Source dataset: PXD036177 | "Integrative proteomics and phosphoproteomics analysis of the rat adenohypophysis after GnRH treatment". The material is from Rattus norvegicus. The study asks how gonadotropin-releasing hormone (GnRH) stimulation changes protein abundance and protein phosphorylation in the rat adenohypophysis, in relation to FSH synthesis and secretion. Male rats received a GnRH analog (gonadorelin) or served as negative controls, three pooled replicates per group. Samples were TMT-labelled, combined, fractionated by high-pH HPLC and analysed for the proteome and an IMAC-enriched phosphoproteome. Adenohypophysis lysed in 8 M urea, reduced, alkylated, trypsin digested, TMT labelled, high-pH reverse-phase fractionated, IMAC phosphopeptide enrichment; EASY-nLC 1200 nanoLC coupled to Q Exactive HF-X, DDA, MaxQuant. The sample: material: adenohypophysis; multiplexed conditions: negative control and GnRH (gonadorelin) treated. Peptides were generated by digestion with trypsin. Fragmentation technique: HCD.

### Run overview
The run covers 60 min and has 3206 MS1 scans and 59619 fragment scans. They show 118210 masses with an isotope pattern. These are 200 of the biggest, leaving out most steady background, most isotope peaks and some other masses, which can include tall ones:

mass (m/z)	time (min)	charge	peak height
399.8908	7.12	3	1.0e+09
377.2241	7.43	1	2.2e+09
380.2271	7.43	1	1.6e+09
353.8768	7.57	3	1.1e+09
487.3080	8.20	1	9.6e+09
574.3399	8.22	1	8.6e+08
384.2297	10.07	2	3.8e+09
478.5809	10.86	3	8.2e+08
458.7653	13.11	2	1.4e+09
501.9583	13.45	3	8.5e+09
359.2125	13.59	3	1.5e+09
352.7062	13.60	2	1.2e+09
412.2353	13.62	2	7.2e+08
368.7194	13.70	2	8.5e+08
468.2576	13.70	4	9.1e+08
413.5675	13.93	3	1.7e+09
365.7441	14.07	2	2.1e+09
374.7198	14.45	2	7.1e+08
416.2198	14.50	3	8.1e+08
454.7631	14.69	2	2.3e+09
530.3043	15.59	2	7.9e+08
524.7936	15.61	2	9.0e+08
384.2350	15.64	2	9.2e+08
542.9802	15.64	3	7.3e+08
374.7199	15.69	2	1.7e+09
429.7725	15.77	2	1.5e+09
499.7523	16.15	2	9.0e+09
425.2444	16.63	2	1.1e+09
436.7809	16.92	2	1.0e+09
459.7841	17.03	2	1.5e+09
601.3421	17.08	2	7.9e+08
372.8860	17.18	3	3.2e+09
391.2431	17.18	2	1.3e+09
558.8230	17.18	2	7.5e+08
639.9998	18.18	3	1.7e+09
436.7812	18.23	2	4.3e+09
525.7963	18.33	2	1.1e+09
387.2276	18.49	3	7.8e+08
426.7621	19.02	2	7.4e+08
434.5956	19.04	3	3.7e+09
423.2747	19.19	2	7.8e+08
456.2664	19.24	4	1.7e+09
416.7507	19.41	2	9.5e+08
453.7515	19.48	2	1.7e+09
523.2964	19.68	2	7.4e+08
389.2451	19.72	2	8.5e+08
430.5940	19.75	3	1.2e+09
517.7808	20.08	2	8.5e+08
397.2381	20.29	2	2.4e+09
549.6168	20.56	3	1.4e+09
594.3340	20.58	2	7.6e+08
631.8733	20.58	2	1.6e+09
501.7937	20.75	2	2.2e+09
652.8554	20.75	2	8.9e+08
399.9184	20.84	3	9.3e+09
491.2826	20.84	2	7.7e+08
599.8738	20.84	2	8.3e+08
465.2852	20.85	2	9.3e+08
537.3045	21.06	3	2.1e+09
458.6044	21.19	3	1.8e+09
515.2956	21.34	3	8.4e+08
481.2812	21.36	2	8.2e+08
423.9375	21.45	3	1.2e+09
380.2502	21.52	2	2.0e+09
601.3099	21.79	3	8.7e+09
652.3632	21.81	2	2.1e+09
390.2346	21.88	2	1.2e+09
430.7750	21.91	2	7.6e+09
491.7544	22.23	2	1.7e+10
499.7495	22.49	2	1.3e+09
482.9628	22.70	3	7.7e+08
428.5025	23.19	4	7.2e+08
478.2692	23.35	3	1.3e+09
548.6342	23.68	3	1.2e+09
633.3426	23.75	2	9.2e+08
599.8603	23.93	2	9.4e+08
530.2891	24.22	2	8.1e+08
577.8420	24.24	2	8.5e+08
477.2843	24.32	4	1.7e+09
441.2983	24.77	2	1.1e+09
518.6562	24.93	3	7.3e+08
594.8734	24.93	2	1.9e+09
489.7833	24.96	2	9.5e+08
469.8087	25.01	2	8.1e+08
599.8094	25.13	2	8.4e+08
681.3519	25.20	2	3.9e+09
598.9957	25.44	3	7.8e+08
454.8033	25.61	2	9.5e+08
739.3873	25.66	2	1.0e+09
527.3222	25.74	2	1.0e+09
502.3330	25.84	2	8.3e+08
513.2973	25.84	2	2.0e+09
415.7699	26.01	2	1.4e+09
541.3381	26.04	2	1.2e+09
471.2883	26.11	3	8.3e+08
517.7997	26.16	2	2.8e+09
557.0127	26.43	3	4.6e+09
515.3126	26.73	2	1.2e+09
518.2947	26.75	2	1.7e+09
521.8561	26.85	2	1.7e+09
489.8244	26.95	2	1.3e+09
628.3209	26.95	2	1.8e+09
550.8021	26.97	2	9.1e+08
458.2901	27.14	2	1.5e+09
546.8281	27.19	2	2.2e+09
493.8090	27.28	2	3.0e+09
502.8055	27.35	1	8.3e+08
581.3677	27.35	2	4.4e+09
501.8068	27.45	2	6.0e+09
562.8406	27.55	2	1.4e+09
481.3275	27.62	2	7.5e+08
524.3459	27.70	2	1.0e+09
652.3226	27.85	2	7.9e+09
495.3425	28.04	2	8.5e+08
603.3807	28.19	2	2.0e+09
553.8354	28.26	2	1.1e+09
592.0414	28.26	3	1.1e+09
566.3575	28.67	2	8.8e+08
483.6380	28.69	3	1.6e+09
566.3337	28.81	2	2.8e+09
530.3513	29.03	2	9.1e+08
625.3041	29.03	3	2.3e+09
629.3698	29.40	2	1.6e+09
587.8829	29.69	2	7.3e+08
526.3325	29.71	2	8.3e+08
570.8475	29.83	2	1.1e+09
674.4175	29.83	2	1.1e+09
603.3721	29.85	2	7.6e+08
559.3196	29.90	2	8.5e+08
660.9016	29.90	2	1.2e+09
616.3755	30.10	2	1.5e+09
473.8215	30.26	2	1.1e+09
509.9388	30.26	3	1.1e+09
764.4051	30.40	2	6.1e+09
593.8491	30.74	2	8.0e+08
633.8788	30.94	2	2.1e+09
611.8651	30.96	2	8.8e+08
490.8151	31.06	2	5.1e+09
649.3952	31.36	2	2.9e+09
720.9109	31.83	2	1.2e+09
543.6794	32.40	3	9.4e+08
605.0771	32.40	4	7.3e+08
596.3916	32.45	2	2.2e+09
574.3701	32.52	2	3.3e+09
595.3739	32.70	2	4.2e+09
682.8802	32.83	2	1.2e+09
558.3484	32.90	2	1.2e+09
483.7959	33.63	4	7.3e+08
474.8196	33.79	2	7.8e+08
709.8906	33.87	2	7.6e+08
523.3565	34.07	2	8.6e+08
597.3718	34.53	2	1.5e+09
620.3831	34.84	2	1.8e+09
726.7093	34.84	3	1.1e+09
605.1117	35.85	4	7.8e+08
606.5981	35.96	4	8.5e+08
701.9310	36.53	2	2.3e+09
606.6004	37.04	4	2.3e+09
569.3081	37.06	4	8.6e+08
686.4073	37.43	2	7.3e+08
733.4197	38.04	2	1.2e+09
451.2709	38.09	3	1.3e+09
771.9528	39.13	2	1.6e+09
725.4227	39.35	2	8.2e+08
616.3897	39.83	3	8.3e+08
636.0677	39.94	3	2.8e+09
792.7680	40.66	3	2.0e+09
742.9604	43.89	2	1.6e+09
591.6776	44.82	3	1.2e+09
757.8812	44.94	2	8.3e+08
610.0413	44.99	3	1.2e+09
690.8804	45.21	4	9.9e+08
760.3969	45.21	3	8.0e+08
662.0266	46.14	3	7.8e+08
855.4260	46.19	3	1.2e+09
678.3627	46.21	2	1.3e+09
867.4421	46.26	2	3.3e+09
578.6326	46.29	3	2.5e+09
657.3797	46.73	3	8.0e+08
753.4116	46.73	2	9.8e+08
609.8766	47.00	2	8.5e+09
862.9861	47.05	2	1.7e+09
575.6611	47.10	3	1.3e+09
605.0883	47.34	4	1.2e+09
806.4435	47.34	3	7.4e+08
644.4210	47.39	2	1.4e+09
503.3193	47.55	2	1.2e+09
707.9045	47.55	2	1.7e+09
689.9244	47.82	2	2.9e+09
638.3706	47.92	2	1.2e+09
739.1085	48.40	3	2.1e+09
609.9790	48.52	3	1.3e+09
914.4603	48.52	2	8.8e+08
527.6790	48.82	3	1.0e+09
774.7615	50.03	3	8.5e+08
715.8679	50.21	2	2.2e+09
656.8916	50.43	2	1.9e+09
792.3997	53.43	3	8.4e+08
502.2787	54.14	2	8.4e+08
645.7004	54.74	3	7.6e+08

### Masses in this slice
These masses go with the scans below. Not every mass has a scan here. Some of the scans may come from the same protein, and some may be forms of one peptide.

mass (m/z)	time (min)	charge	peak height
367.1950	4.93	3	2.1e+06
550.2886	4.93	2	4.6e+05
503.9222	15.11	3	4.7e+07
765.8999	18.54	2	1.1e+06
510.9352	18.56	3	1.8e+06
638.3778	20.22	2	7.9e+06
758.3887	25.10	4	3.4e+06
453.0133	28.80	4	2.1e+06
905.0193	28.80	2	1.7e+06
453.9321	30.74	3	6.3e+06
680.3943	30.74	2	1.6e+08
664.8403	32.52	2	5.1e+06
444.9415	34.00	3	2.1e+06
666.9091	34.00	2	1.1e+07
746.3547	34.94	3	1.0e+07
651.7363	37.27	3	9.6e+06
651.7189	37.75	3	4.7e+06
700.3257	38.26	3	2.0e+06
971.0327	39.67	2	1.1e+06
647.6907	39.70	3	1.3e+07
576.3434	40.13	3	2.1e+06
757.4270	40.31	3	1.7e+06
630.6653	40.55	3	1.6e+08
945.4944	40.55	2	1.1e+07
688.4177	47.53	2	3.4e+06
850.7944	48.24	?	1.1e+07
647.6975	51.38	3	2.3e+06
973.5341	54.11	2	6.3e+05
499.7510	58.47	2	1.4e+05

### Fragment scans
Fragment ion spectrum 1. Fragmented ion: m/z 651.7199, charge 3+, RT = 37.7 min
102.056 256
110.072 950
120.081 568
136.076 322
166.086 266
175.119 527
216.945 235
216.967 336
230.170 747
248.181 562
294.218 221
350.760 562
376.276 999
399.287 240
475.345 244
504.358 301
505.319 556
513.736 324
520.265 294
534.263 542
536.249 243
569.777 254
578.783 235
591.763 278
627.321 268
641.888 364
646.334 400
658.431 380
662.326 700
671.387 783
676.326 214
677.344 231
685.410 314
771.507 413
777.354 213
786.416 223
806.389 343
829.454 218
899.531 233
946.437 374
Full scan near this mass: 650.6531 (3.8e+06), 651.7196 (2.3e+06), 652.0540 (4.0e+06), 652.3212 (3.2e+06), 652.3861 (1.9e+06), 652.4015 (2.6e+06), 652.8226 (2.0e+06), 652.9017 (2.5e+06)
Peak annotations: 175.119 = y1+ +R, 671.387 = y6+, 786.416 = y7+ +N[Deamidated], 946.437 = y8+ +C[Carbamidomethyl], 578.783 = y10++ +PI, 627.321 = y11++ +P, 294.218 = b1++ +[TMT6plex]-K[TMT6plex], 350.760 = b2++ +L, 399.287 = b3++ +P, 504.358 = b5++ +PI, 641.888 = b7++ +C[Carbamidomethyl]N[Deamidated], 230.170 = intact tag
Interpretation: [TMT6plex]-K[TMT6plex]LPPIC[Carbamidomethyl]N[Deamidated]GLPTQR
P(correct): 99%

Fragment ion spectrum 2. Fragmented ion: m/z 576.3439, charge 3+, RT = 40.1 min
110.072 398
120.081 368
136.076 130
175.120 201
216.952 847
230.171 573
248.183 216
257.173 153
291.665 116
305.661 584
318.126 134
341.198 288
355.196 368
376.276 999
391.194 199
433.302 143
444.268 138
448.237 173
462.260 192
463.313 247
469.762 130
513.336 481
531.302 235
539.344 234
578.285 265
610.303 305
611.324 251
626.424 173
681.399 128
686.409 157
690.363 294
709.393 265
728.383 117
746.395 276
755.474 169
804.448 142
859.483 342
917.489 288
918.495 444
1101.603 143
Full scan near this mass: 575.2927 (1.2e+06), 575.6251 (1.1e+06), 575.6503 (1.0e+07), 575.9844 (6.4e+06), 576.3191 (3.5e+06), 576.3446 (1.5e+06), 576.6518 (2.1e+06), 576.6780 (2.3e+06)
Peak annotations: 376.276 = y1+ +K[TMT6plex], 513.336 = y2+ +H, 257.173 = y2++, 626.424 = y3+ +L, 859.483 = b4+, 1101.603 = b6+ +EL, 110.072 = Imm-H, 120.081 = Imm-F, 136.076 = Imm-Y, 230.171 = intact tag
Interpretation: [TMT6plex]-RYYFELLHK[TMT6plex]
P(correct): 85%
Probably co-isolated: [TMT6plex]-HENVVNLIEIC[Carbamidomethyl]R (3+), giving 175.120 = y1+, 448.237 = y3+, 690.363 = y5+, 709.393 = b4+, 917.489 = y7+

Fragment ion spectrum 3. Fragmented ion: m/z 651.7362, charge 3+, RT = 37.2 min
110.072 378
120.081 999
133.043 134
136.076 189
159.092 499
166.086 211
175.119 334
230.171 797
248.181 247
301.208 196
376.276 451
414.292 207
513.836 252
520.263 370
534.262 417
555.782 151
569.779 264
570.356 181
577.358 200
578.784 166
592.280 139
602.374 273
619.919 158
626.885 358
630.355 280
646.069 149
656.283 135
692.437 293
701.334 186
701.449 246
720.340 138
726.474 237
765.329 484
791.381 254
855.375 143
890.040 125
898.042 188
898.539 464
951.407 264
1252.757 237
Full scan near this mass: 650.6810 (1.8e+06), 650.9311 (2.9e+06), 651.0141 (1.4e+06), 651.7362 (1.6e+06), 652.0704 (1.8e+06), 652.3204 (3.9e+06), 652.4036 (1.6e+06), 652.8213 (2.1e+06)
Peak annotations: 175.119 = y1+ +R, 513.836 = y7++, 1252.757 = y9+ +PE, 626.885 = y9++, 301.208 = b1+ +[TMT6plex]-A, 414.292 = b2+ +L, 602.374 = b4+ +ST, 701.449 = b5+ +V, 692.437 = b9++, 890.040 = b13++, 646.069 = p-NH3+++, 230.171 = intact tag
Interpretation: [TMT6plex]-ALSTVPEVK[TMT6plex]PQGLR
P(correct): 99%

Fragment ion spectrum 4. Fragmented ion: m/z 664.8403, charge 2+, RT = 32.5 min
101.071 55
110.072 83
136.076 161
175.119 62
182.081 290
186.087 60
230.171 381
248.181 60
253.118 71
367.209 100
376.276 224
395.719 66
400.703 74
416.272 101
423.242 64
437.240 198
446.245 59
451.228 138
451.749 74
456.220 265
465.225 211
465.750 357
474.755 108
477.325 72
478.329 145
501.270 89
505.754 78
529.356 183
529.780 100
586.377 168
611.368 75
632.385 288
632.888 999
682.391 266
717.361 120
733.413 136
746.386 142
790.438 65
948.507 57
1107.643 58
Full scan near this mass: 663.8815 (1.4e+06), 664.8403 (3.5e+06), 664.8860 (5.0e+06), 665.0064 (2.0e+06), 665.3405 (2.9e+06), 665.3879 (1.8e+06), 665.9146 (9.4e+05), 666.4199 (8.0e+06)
Peak annotations: 182.081 = y1+ +Y, 253.118 = y2+ +A, 416.272 = b2+ +[TMT6plex]-SV, 529.356 = b3+ +I, 586.377 = b4+ +G, 733.413 = b5+ +M[Oxidation], 790.438 = b6+ +G, 948.507 = b8+ +TG, 136.076 = Imm-Y, 230.171 = intact tag
Interpretation: [TMT6plex]-SVIGM[Oxidation]GTGAGAY
P(correct): 99%

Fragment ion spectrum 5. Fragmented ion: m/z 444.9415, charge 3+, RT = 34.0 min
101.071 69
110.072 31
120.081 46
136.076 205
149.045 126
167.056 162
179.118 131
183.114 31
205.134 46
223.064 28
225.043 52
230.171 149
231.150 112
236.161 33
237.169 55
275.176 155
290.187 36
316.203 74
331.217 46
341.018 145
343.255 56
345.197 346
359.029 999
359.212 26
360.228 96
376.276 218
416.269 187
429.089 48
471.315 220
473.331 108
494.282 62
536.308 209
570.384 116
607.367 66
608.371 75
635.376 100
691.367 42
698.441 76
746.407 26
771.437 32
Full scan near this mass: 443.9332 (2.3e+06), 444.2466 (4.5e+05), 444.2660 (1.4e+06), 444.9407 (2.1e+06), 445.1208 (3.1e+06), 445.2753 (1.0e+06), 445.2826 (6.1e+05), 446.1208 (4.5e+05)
Peak annotations: 376.276 = y1+ +K[TMT6plex], 536.308 = y2+ +C[Carbamidomethyl], 635.376 = y3+ +V, 343.255 = b1+ +[TMT6plex]-L, 471.315 = b2+ +Q, 570.384 = b3+ +V, 698.441 = b4+ +Q, 746.407 = y4-NH3+, 101.071 = Imm-Q, 230.171 = intact tag
Interpretation: [TMT6plex]-LQVQVC[Carbamidomethyl]K[TMT6plex]
P(correct): 99%

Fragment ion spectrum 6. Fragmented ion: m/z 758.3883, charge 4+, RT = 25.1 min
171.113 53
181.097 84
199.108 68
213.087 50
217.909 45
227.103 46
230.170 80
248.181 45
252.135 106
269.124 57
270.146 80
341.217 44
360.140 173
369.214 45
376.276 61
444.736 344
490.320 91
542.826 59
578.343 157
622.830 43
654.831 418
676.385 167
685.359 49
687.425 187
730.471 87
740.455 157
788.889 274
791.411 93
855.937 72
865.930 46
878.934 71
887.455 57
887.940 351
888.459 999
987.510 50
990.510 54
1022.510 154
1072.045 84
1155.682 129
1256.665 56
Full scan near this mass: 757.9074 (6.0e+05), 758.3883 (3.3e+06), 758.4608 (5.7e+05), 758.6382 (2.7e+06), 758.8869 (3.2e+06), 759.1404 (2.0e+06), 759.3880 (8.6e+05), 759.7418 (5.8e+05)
Peak annotations: 376.276 = y1+ +K[TMT6plex], 490.320 = y2+ +N, 676.385 = y4+ +GE, 791.411 = y5+ +D, 888.459 = y6+ +P, 444.736 = y6++, 1256.665 = y10+, 654.831 = b8++, 788.889 = b11++ +PGN, 887.940 = b13++ +PT, 1022.510 = b16++ +PTA, 1072.045 = b17++ +V, 878.934 = b13-H2O++, 171.113 = int. AV, 181.097 = int. PT-H2O, 199.108 = int. PT, 213.087 = int. PD, 252.135 = int. PTA-H2O, 269.124 = int. PGN, 270.146 = int. PTA, 369.214 = int. PTAV, 230.170 = intact tag
Interpretation: [TMT6plex]-GGDM[Oxidation]SEEK[TMT6plex]PGNPTPTAVPDGENK[TMT6plex]
P(correct): 90%

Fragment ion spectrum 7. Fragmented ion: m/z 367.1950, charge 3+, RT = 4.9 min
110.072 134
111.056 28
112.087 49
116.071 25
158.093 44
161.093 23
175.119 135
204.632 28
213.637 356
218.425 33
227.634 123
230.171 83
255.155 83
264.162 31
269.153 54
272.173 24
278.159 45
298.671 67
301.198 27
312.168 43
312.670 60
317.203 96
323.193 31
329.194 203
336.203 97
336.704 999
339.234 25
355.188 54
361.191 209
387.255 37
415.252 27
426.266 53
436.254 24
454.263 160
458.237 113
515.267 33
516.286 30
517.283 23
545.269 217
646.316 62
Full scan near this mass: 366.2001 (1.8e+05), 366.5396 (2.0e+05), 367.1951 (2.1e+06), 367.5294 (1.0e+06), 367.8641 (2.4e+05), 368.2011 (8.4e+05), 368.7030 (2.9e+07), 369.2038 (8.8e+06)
Peak annotations: 175.119 = y1+ +R, 272.173 = y2+ +P, 329.194 = y3+ +G, 458.237 = y4+ +E, 545.269 = y5+ +S, 646.316 = y6+ +T, 317.203 = b1+ +[TMT6plex]-S, 454.263 = b2+ +H, 227.634 = b2++, 278.159 = b3++ +T, 158.093 = y1-NH3+, 312.168 = y3-NH3+, 436.254 = b2-H2O+, 269.153 = b3-H2O++, 312.670 = b4-H2O++, 426.266 = a2+, 361.191 = p-H2O+++, 110.072 = Imm-H, 112.087 = Imm-R-NH3, 230.171 = intact tag
Interpretation: [TMT6plex]-SHTSEGPR
P(correct): 99%

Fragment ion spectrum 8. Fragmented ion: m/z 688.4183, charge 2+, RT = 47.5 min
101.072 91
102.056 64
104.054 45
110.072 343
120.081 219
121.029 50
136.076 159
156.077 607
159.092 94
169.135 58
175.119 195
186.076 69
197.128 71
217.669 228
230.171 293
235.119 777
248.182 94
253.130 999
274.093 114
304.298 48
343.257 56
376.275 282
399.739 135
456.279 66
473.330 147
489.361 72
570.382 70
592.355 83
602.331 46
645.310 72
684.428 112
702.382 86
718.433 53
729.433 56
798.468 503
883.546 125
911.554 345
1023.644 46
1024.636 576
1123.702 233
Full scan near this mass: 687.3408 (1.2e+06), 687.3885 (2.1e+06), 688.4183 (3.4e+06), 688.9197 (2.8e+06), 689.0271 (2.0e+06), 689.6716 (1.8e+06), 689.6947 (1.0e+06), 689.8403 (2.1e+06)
Peak annotations: 156.077 = y1+ +H, 253.130 = y2+ +P, 343.257 = b1+ +[TMT6plex]-L, 570.382 = b4+ +GGI, 684.428 = b5+ +N, 798.468 = b6+ +N, 911.554 = b7+ +I, 1024.636 = b8+ +L, 1123.702 = b9+ +V, 235.119 = y2-H2O+, 169.135 = int. VP-CO, 197.128 = int. VP, 110.072 = Imm-H, 230.171 = intact tag
Interpretation: [TMT6plex]-LGGINNILVPH
P(correct): 99%

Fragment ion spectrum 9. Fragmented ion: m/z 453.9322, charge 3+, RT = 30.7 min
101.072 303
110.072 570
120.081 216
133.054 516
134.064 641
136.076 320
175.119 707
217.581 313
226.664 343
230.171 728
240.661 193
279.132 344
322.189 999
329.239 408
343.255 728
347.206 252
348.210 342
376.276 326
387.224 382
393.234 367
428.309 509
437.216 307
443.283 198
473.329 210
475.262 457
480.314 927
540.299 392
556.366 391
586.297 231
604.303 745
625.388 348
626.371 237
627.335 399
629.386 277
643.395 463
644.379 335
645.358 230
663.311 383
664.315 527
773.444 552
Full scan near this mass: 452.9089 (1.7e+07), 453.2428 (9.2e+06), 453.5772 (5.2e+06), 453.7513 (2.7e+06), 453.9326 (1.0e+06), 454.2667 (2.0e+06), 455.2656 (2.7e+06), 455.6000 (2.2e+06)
Peak annotations: 175.119 = y1+ +R, 347.206 = y3+ +TA, 475.262 = y4+ +Q, 604.303 = y5+ +E, 329.239 = b1+ +[TMT6plex]-V, 428.309 = b2+ +V, 556.366 = b3+ +Q, 643.395 = b4+ +S, 586.297 = y5-H2O+, 625.388 = b4-H2O+, 626.371 = b4-NH3+, 101.072 = Imm-Q, 230.171 = intact tag
Interpretation: [TMT6plex]-VVQSLEQTAR
P(correct): 99%

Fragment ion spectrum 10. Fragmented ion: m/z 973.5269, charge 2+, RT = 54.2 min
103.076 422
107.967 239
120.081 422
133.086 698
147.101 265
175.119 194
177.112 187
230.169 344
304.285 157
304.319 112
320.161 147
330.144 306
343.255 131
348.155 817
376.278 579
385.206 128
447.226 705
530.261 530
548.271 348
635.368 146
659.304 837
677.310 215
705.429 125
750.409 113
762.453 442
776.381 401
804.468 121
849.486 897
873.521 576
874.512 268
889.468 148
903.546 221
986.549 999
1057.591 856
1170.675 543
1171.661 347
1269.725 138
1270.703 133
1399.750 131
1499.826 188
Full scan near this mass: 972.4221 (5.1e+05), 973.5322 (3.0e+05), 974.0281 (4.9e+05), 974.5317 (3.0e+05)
Peak annotations: 376.278 = y1+ +K[TMT6plex], 705.429 = y4+ +SLE, 762.453 = y5+ +G, 849.486 = y6+ +S, 986.549 = y7+ +H, 1057.591 = y8+ +A, 1170.675 = y9+ +L, 1269.725 = y10+ +V, 635.368 = y10++, 1499.826 = y12+ +TE, 750.409 = y12++, 348.155 = b3+ +[Acetyl]-ASF, 447.226 = b4+ +V, 548.271 = b5+ +T, 677.310 = b6+ +E, 776.381 = b7+ +V, 889.468 = b8+ +L, 330.144 = b3-H2O+, 530.261 = b5-H2O+, 659.304 = b6-H2O+, 320.161 = a3+, 120.081 = Imm-F, 230.169 = intact tag
Interpretation: [Acetyl]-ASFVTEVLAHSGSLEK[TMT6plex]
P(correct): 99%

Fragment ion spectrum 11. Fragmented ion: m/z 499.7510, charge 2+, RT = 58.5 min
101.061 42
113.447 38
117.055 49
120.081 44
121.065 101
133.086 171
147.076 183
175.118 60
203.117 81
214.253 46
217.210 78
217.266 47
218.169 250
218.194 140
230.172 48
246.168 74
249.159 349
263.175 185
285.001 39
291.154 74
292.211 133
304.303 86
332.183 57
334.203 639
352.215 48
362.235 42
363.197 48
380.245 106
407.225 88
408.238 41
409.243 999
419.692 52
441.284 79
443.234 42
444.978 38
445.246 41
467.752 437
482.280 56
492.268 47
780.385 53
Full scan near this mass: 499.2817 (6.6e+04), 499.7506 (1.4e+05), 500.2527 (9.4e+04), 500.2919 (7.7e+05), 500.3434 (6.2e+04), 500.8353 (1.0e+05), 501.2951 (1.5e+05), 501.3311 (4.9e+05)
Peak annotations: none
Interpretation: unknown

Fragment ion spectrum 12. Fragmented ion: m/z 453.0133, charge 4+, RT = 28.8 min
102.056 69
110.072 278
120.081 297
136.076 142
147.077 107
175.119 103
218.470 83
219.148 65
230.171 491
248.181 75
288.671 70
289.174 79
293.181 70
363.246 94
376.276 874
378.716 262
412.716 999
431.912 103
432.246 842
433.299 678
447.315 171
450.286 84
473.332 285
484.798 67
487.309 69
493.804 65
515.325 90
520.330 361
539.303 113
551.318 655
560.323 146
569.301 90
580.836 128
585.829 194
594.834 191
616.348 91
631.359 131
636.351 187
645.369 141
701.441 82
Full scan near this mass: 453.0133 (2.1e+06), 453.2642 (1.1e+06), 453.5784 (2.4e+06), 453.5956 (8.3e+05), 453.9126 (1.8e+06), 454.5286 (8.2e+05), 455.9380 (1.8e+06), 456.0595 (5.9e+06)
Peak annotations: 376.276 = y1+ +K[TMT6plex], 433.299 = y2+ +G, 520.330 = y3+ +S, 450.286 = b6++, 493.804 = b7++ +S, 551.318 = b8++ +D, 594.834 = b9++ +S, 484.798 = b7-H2O++, 585.829 = b9-H2O++, 636.351 = b10-H2O++, 120.081 = Imm-F, 230.171 = intact tag
Interpretation: [TMT6plex]-VFRPGLSDSTSGK[TMT6plex]
P(correct): 99%

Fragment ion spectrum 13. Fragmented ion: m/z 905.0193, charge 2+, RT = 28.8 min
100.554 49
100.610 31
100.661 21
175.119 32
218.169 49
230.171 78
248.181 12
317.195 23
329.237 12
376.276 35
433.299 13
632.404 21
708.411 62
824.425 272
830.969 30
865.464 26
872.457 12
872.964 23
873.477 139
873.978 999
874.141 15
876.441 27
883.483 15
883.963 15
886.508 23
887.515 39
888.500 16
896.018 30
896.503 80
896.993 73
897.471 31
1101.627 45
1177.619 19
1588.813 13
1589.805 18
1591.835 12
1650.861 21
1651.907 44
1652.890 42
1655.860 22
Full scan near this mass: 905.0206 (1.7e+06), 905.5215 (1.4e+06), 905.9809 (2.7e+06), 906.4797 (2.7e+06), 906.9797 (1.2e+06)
Peak annotations: 376.276 = y1+ +K[TMT6plex], 433.299 = y2+ +G, 708.411 = y5+ +STS, 1177.619 = y10+, 329.237 = b1+ +[TMT6plex]-V, 632.404 = b3+ +FR, 1101.627 = b8+, 896.018 = p-H2O++, 896.503 = p-NH3++, 230.171 = intact tag
Interpretation: [TMT6plex]-VFRPGLSDSTSGK[TMT6plex]
P(correct): 90%

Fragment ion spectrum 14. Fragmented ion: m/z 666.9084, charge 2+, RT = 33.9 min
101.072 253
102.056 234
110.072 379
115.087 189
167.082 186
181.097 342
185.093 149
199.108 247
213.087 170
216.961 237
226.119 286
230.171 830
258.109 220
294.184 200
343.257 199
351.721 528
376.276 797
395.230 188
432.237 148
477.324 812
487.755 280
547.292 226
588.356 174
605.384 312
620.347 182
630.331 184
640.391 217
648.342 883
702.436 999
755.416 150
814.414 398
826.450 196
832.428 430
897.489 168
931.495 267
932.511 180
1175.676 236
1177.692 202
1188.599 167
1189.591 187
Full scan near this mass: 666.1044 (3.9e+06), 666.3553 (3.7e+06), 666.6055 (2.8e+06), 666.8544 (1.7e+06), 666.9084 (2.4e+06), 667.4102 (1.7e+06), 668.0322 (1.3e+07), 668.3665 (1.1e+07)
Peak annotations: 376.276 = y1+ +K[TMT6plex], 343.257 = b1+ +[TMT6plex]-I, 101.072 = Imm-Q, 230.171 = intact tag
Interpretation: [TMT6plex]-IARQVC[Carbamidomethyl]K[TMT6plex]
P(correct): 25%
Other candidates: [TMT6plex]-LQVQVC[Carbamidomethyl]K[TMT6plex] 25%; [TMT6plex]-LDNRGATK[TMT6plex] 10%

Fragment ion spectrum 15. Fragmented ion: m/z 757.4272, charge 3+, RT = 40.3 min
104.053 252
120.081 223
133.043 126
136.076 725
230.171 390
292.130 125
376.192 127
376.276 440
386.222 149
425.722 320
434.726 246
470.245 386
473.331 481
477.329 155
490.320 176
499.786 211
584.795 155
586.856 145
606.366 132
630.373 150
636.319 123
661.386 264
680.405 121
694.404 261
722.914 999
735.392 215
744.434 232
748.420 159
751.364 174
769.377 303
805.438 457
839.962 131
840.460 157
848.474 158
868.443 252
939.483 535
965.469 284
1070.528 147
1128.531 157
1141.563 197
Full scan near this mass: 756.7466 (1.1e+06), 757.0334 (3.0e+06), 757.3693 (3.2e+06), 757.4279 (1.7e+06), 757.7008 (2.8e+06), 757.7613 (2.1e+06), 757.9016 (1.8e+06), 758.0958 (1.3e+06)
Peak annotations: 376.276 = y1+ +K[TMT6plex], 477.329 = y2+ +T, 606.366 = y3+ +E, 386.222 = b4++, 499.786 = b6++ +LN, 805.438 = y13-H2O++, 939.483 = b15-NH3++, 136.076 = Imm-Y, 230.171 = intact tag
Interpretation: [TMT6plex]-HYLQLNLAGPAEQETK[TMT6plex]
P(correct): 90%
Probably co-isolated: [TMT6plex]-SGMYTVAMAYC[Carbamidomethyl]GSGNNK[TMT6plex] (3+), giving 490.320 = y2+, 661.386 = y4+, 748.420 = y5+, 769.377 = b5+, 868.443 = b6+, 965.469 = y7+, 1070.528 = b8+, 1128.531 = y8+, 1141.563 = b9+

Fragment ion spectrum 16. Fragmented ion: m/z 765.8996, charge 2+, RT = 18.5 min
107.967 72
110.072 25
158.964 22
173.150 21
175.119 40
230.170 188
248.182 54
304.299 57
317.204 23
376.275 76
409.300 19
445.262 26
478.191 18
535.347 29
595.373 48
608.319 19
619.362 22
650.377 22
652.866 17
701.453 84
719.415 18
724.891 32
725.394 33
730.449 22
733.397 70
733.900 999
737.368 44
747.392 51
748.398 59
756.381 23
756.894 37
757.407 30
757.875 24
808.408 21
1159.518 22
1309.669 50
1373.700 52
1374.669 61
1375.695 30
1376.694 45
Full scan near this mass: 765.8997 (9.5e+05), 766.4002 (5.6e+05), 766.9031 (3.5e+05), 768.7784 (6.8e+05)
Peak annotations: 376.275 = y1+ +K[TMT6plex], 317.204 = b1+ +[TMT6plex]-S, 445.262 = b2+ +Q, 608.319 = b3+ +Y, 737.368 = b4+ +E, 808.408 = b5+ +A, 733.900 = p-CH4SO++, 756.894 = p-H2O++, 230.170 = intact tag
Interpretation: [TMT6plex]-SQYEAM[Oxidation]AEK[TMT6plex]
P(correct): 90%

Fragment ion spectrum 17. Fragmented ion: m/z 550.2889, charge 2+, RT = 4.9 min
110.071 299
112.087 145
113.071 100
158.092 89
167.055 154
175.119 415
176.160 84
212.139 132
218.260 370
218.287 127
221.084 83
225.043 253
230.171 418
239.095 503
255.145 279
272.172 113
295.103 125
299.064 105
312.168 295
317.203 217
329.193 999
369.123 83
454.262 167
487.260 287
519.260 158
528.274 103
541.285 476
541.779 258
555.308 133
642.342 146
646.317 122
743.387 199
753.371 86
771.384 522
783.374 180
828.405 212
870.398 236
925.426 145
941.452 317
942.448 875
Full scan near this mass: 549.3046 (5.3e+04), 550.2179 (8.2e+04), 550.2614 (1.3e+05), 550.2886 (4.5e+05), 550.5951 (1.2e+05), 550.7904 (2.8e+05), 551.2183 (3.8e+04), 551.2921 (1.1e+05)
Same neutral mass as scan 7, at another charge and at about the same time. The peaks in common include that scan's b1+, b2+, y1+, y2+, y3+ and y6+.
Peak annotations: 175.119 = y1+ +R, 272.172 = y2+ +P, 329.193 = y3+ +G, 646.317 = y6+ +TSE, 783.374 = y7+ +H, 317.203 = b1+ +[TMT6plex]-S, 454.262 = b2+ +H, 555.308 = b3+ +T, 642.342 = b4+ +S, 771.384 = b5+ +E, 828.405 = b6+ +G, 158.092 = y1-NH3+, 255.145 = y2-NH3+, 312.168 = y3-NH3+, 753.371 = b5-H2O+, 743.387 = a5+, 541.285 = p-H2O++, 541.779 = p-NH3++, 110.071 = Imm-H, 112.087 = Imm-R-NH3, 230.171 = intact tag
Interpretation: [TMT6plex]-SHTSEGPR
P(correct): 99%

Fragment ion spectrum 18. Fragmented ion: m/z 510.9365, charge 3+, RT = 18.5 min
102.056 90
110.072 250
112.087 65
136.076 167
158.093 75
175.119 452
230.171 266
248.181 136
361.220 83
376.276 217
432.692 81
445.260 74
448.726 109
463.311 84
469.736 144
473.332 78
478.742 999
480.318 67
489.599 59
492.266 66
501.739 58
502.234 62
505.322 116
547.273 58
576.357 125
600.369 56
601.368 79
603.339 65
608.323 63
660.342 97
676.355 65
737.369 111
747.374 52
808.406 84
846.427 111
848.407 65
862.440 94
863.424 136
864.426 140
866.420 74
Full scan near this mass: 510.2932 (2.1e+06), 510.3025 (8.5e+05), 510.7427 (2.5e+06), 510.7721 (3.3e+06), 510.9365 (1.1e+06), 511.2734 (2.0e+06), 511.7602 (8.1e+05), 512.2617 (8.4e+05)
Same neutral mass as scan 16, at another charge and at about the same time. The peaks in common include scan 16's b2+, b3+, b4+, b5+ and y1+.
Peak annotations: 376.276 = y1+ +K[TMT6plex], 505.322 = y2+ +E, 576.357 = y3+ +A, 445.260 = b2+ +[TMT6plex]-SQ, 608.323 = b3+ +Y, 737.369 = b4+ +E, 808.406 = b5+ +A, 489.599 = p-CH4SO+++, 102.056 = Imm-E, 136.076 = Imm-Y, 230.171 = intact tag
Interpretation: [TMT6plex]-SQYEAM[Oxidation]AEK[TMT6plex]
P(correct): 99%

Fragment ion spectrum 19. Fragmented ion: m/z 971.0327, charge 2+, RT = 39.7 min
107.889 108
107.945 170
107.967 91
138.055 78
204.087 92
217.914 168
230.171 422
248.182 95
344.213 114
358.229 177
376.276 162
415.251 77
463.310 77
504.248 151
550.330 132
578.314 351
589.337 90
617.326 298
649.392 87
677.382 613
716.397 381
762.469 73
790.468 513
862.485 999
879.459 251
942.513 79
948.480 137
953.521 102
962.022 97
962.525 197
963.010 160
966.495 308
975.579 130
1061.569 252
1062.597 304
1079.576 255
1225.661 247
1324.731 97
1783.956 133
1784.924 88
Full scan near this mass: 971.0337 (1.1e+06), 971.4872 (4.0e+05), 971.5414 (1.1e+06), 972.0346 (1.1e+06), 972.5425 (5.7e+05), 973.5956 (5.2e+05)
Peak annotations: 376.276 = y1+ +K[TMT6plex], 463.310 = y2+ +S, 862.485 = y6+, 975.579 = y7+ +I, 1062.597 = y8+ +S, 1225.661 = y9+ +Y, 1324.731 = y10+ +V, 344.213 = b1+ +[TMT6plex]-N, 504.248 = b2+ +C[Carbamidomethyl], 617.326 = b3+ +L, 716.397 = b4+ +V, 879.459 = b5+ +Y, 966.495 = b6+ +S, 1079.576 = b7+ +I, 948.480 = b6-H2O+, 1061.569 = b7-H2O+, 589.337 = a3+, 962.022 = p-H2O++, 962.525 = p-NH3++, 230.171 = intact tag
Interpretation: [TMT6plex]-NC[Carbamidomethyl]LVYSIPTNSSK[TMT6plex]
P(correct): 99%

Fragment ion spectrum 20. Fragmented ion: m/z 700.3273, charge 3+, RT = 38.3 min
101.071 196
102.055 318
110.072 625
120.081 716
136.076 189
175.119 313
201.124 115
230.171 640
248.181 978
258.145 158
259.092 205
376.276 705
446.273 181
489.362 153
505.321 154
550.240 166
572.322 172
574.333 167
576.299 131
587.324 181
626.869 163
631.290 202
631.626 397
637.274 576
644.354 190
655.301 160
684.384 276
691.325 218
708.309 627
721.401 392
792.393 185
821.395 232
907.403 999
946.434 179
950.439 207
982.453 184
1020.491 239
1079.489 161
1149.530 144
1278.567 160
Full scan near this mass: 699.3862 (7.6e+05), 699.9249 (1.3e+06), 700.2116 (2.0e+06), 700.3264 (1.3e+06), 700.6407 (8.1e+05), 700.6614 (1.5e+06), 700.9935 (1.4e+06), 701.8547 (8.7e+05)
Peak annotations: 175.119 = y1+ +R, 550.240 = y4+ +NC[Carbamidomethyl]T, 637.274 = y5+ +S, 708.309 = y6+ +A, 821.395 = y7+ +L, 950.439 = y8+ +E, 1079.489 = y9+ +E, 576.299 = b3+ +[TMT6plex]-SVC[Carbamidomethyl], 691.325 = b4+ +D, 907.403 = b6+ +TD, 1020.491 = b7+ +I, 1149.530 = b8+ +E, 1278.567 = b9+ +E, 102.055 = Imm-E, 230.171 = intact tag
Interpretation: [TMT6plex]-SVC[Carbamidomethyl]DTDIEELASNC[Carbamidomethyl]TR
P(correct): 99%

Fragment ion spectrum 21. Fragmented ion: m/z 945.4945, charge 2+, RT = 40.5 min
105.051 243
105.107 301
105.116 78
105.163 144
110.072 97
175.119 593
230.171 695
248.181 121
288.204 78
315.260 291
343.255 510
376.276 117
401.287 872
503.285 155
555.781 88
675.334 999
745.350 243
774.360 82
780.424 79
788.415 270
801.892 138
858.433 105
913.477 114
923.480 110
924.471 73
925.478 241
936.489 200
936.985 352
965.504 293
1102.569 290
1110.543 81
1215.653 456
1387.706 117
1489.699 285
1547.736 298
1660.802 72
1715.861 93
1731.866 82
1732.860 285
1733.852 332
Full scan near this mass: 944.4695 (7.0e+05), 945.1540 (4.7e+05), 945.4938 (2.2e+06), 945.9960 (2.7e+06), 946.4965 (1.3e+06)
Peak annotations: 175.119 = y1+ +R, 288.204 = y2+ +L, 401.287 = y3+ +L, 780.424 = y6+ +YTD, 965.504 = y8+ +GQ, 1102.569 = y9+ +H, 1215.653 = y10+ +I, 1387.706 = y12+ +GD, 1547.736 = y13+ +C[Carbamidomethyl], 774.360 = y13++, 343.255 = b1+ +[TMT6plex]-I, 503.285 = b2+ +C[Carbamidomethyl], 675.334 = b4+ +GD, 788.415 = b5+ +I, 925.478 = b6+ +H, 1110.543 = b8+ +GQ, 555.781 = b8++, 1489.699 = b11+ +YTD, 745.350 = b11++, 801.892 = b12++ +L, 1715.861 = b13+ +L, 858.433 = b13++, 315.260 = a1+, 936.489 = p-H2O++, 936.985 = p-NH3++, 110.072 = Imm-H, 230.171 = intact tag
Interpretation: [TMT6plex]-IC[Carbamidomethyl]GDIHGQYTDLLR
P(correct): 99%

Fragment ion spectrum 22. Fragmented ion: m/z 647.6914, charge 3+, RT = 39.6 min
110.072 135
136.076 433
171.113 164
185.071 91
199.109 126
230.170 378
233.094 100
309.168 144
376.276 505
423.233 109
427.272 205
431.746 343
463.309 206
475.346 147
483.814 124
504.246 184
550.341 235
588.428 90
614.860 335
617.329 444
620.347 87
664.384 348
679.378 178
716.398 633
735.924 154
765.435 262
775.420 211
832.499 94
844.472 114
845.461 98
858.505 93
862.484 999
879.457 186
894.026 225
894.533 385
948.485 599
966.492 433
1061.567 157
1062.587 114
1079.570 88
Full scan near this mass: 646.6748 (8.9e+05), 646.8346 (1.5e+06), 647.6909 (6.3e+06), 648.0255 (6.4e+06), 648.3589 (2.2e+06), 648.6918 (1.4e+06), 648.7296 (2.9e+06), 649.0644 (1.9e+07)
Same neutral mass as scan 19, at another charge and at about the same time. The peaks in common include scan 19's b3+, b4+, b5+, b6+, b7+, y1+, y2+ and y6+.
Peak annotations: 376.276 = y1+ +K[TMT6plex], 463.309 = y2+ +S, 550.341 = y3+ +S, 664.384 = y4+ +N, 765.435 = y5+ +T, 862.484 = y6+ +P, 431.746 = y6++, 504.246 = b2+ +[TMT6plex]-NC[Carbamidomethyl], 617.329 = b3+ +L, 716.398 = b4+ +V, 879.457 = b5+ +Y, 966.492 = b6+ +S, 1079.570 = b7+ +I, 844.472 = y6-H2O+, 845.461 = y6-NH3+, 423.233 = y6-NH3++, 948.485 = b6-H2O+, 1061.567 = b7-H2O+, 171.113 = int. PT-CO, 199.109 = int. PT, 136.076 = Imm-Y, 230.170 = intact tag
Interpretation: [TMT6plex]-NC[Carbamidomethyl]LVYSIPTNSSK[TMT6plex]
P(correct): 99%

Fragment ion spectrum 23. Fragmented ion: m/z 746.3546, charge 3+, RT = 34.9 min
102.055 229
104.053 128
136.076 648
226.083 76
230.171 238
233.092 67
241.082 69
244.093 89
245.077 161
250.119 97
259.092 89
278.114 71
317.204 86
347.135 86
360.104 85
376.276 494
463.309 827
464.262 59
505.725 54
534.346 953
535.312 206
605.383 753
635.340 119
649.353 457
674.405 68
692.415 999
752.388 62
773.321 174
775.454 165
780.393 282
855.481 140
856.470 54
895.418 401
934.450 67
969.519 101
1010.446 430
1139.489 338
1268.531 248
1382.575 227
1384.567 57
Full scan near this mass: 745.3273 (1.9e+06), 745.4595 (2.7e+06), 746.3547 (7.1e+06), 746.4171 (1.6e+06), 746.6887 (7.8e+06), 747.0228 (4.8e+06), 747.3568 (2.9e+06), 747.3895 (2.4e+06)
Peak annotations: 376.276 = y1+ +K[TMT6plex], 463.309 = y2+ +S, 534.346 = y3+ +A, 605.383 = y4+ +A, 692.415 = y5+ +S, 855.481 = y6+ +Y, 969.519 = y7+ +N, 317.204 = b1+ +[TMT6plex]-S, 535.312 = b3+ +FA, 649.353 = b4+ +N, 780.393 = b5+ +M, 895.418 = b6+ +D, 1010.446 = b7+ +D, 1139.489 = b8+ +E, 1268.531 = b9+ +E, 1382.575 = b10+ +N, 674.405 = y5-H2O+, 226.083 = int. EN-H2O, 241.082 = int. EE-H2O, 244.093 = int. EN, 245.077 = int. DE, 250.119 = int. NY-CO, 259.092 = int. EE, 278.114 = int. NY, 360.104 = int. DDE, 102.055 = Imm-E, 104.053 = Imm-M, 136.076 = Imm-Y, 230.171 = intact tag
Interpretation: [TMT6plex]-SFANMDDEENYSAASK[TMT6plex]
P(correct): 99%

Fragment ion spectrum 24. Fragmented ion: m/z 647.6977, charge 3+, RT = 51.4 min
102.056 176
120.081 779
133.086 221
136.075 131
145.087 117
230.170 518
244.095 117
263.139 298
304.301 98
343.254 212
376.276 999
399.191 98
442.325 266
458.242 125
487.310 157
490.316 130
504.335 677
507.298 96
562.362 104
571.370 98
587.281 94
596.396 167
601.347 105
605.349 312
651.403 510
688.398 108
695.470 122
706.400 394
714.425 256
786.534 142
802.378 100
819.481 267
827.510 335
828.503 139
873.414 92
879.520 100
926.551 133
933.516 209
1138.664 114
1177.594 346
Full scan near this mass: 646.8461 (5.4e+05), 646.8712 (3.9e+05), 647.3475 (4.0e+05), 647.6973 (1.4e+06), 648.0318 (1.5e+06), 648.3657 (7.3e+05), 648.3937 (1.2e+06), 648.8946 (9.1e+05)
Peak annotations: 376.276 = y1+ +K[TMT6plex], 504.335 = y2+ +Q, 651.403 = y3+ +F, 879.520 = y5+ +DL, 343.254 = b1+ +[TMT6plex]-L, 605.349 = b3+ +FN[Deamidated], 706.400 = b4+ +T, 819.481 = b5+ +L, 933.516 = b6+ +N, 1177.594 = b8+ +ED, 487.310 = y2-NH3+, 244.095 = int. NE, 102.056 = Imm-E, 120.081 = Imm-F, 230.170 = intact tag
Interpretation: [TMT6plex]-LFN[Deamidated]TLNEDLFQK[TMT6plex]
P(correct): 99%

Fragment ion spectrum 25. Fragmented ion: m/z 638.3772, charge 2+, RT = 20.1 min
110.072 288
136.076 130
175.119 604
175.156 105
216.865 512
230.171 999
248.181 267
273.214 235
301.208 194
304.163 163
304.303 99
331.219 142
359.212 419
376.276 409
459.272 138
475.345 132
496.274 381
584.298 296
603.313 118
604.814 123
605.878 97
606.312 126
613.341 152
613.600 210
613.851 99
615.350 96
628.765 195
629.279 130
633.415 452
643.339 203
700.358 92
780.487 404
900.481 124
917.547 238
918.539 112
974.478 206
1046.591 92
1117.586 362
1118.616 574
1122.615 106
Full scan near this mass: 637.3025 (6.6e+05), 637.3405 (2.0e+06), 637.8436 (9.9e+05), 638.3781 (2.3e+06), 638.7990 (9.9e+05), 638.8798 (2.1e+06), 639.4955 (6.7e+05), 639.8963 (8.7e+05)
Peak annotations: 376.276 = y1+ +K[TMT6plex], 475.345 = y2+ +V, 633.415 = y4+ +GT, 780.487 = y5+ +F, 917.547 = y6+ +H, 459.272 = y6++, 359.212 = b1+ +[TMT6plex]-E, 496.274 = b2+ +H, 643.339 = b3+ +F, 700.358 = b4+ +G, 900.481 = b6+ +TV, 331.219 = a1+, 615.350 = a3+, 110.072 = Imm-H, 230.171 = intact tag
Interpretation: [TMT6plex]-EHFGTVK[TMT6plex]
P(correct): 99%

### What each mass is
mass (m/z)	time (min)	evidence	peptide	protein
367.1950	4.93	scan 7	[TMT6plex]-SHTSEGPR	Ndrg1
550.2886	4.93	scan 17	[TMT6plex]-SHTSEGPR	Ndrg1
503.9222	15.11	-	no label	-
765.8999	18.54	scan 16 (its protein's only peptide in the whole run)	[TMT6plex]-SQYEAM[Oxidation]AEK[TMT6plex]	Krt19 (or a close relative) (rests on one peptide)
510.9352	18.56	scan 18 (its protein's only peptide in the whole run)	[TMT6plex]-SQYEAM[Oxidation]AEK[TMT6plex]	Krt19 (or a close relative) (rests on one peptide)
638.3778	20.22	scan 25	[TMT6plex]-EHFGTVK[TMT6plex]	Tsn
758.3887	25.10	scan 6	[TMT6plex]-GGDM[Oxidation]SEEK[TMT6plex]PGNPTPTAVPDGENK[TMT6plex]	Tmx2
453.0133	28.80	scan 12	[TMT6plex]-VFRPGLSDSTSGK[TMT6plex]	Hspa13
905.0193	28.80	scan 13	[TMT6plex]-VFRPGLSDSTSGK[TMT6plex]	Hspa13
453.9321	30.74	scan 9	[TMT6plex]-VVQSLEQTAR	Tsn
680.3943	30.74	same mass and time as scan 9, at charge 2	[TMT6plex]-VVQSLEQTAR	Tsn
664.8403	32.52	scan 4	[TMT6plex]-SVIGM[Oxidation]GTGAGAY	Ndrg1
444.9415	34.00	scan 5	[TMT6plex]-LQVQVC[Carbamidomethyl]K[TMT6plex]	Zw10
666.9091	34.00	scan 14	[TMT6plex]-IARQVC[Carbamidomethyl]K[TMT6plex] (only a guess)	-
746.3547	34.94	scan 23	[TMT6plex]-SFANMDDEENYSAASK[TMT6plex]	Zw10
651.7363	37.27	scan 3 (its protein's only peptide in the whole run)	[TMT6plex]-ALSTVPEVK[TMT6plex]PQGLR	Nktr (rests on one peptide)
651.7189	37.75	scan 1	[TMT6plex]-K[TMT6plex]LPPIC[Carbamidomethyl]N[Deamidated]GLPTQR	Tmx2
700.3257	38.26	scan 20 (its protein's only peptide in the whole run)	[TMT6plex]-SVC[Carbamidomethyl]DTDIEELASNC[Carbamidomethyl]TR	Fbxl4 (rests on one peptide)
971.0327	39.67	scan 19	[TMT6plex]-NC[Carbamidomethyl]LVYSIPTNSSK[TMT6plex]	Zw10
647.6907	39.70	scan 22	[TMT6plex]-NC[Carbamidomethyl]LVYSIPTNSSK[TMT6plex]	Zw10
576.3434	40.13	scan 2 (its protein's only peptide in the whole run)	[TMT6plex]-RYYFELLHK[TMT6plex]	B4galnt4 (rests on one peptide)
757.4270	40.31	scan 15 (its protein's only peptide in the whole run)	[TMT6plex]-HYLQLNLAGPAEQETK[TMT6plex]	Slc29a1 (rests on one peptide)
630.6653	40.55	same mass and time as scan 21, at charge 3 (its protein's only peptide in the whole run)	[TMT6plex]-IC[Carbamidomethyl]GDIHGQYTDLLR	Ppp1cb (rests on one peptide)
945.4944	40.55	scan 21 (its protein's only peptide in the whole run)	[TMT6plex]-IC[Carbamidomethyl]GDIHGQYTDLLR	Ppp1cb (rests on one peptide)
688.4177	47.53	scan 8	[TMT6plex]-LGGINNILVPH	Ago3
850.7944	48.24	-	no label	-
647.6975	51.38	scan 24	[TMT6plex]-LFN[Deamidated]TLNEDLFQK[TMT6plex]	Hspa13
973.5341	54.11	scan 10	[Acetyl]-ASFVTEVLAHSGSLEK[TMT6plex]	Zw10
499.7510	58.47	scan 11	no label	-

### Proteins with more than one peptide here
- Scans 1 and 6: 2 peptides of Thioredoxin-related transmembrane protein 2 (Tmx2, Q5XIK2). These scans cover residues 41-53 and 270-292 of its 295 residues.
- Scans 4, 7 and 17: 2 peptides of Protein NDRG1 (Ndrg1, Q6JE36). These scans cover residues 133-144 and 344-351 of its 394 residues.
- Scans 5, 10, 19, 22 and 23: 4 peptides of Centromere/kinetochore protein zw10 homolog (Zw10, Q4V8C2). These scans cover residues 2-17, 344-356, 444-450 and 607-622 of its 777 residues.
- Scans 9 and 25: 2 peptides of Translin (Tsn, E9PT79). These scans cover residues 102-111 and 138-144 of its 306 residues.
- Scans 12, 13 and 24: 2 peptides of Heat shock 70 kDa protein 13 (Hspa13, O35162). These scans cover residues 344-356 and 369-380 of its 471 residues.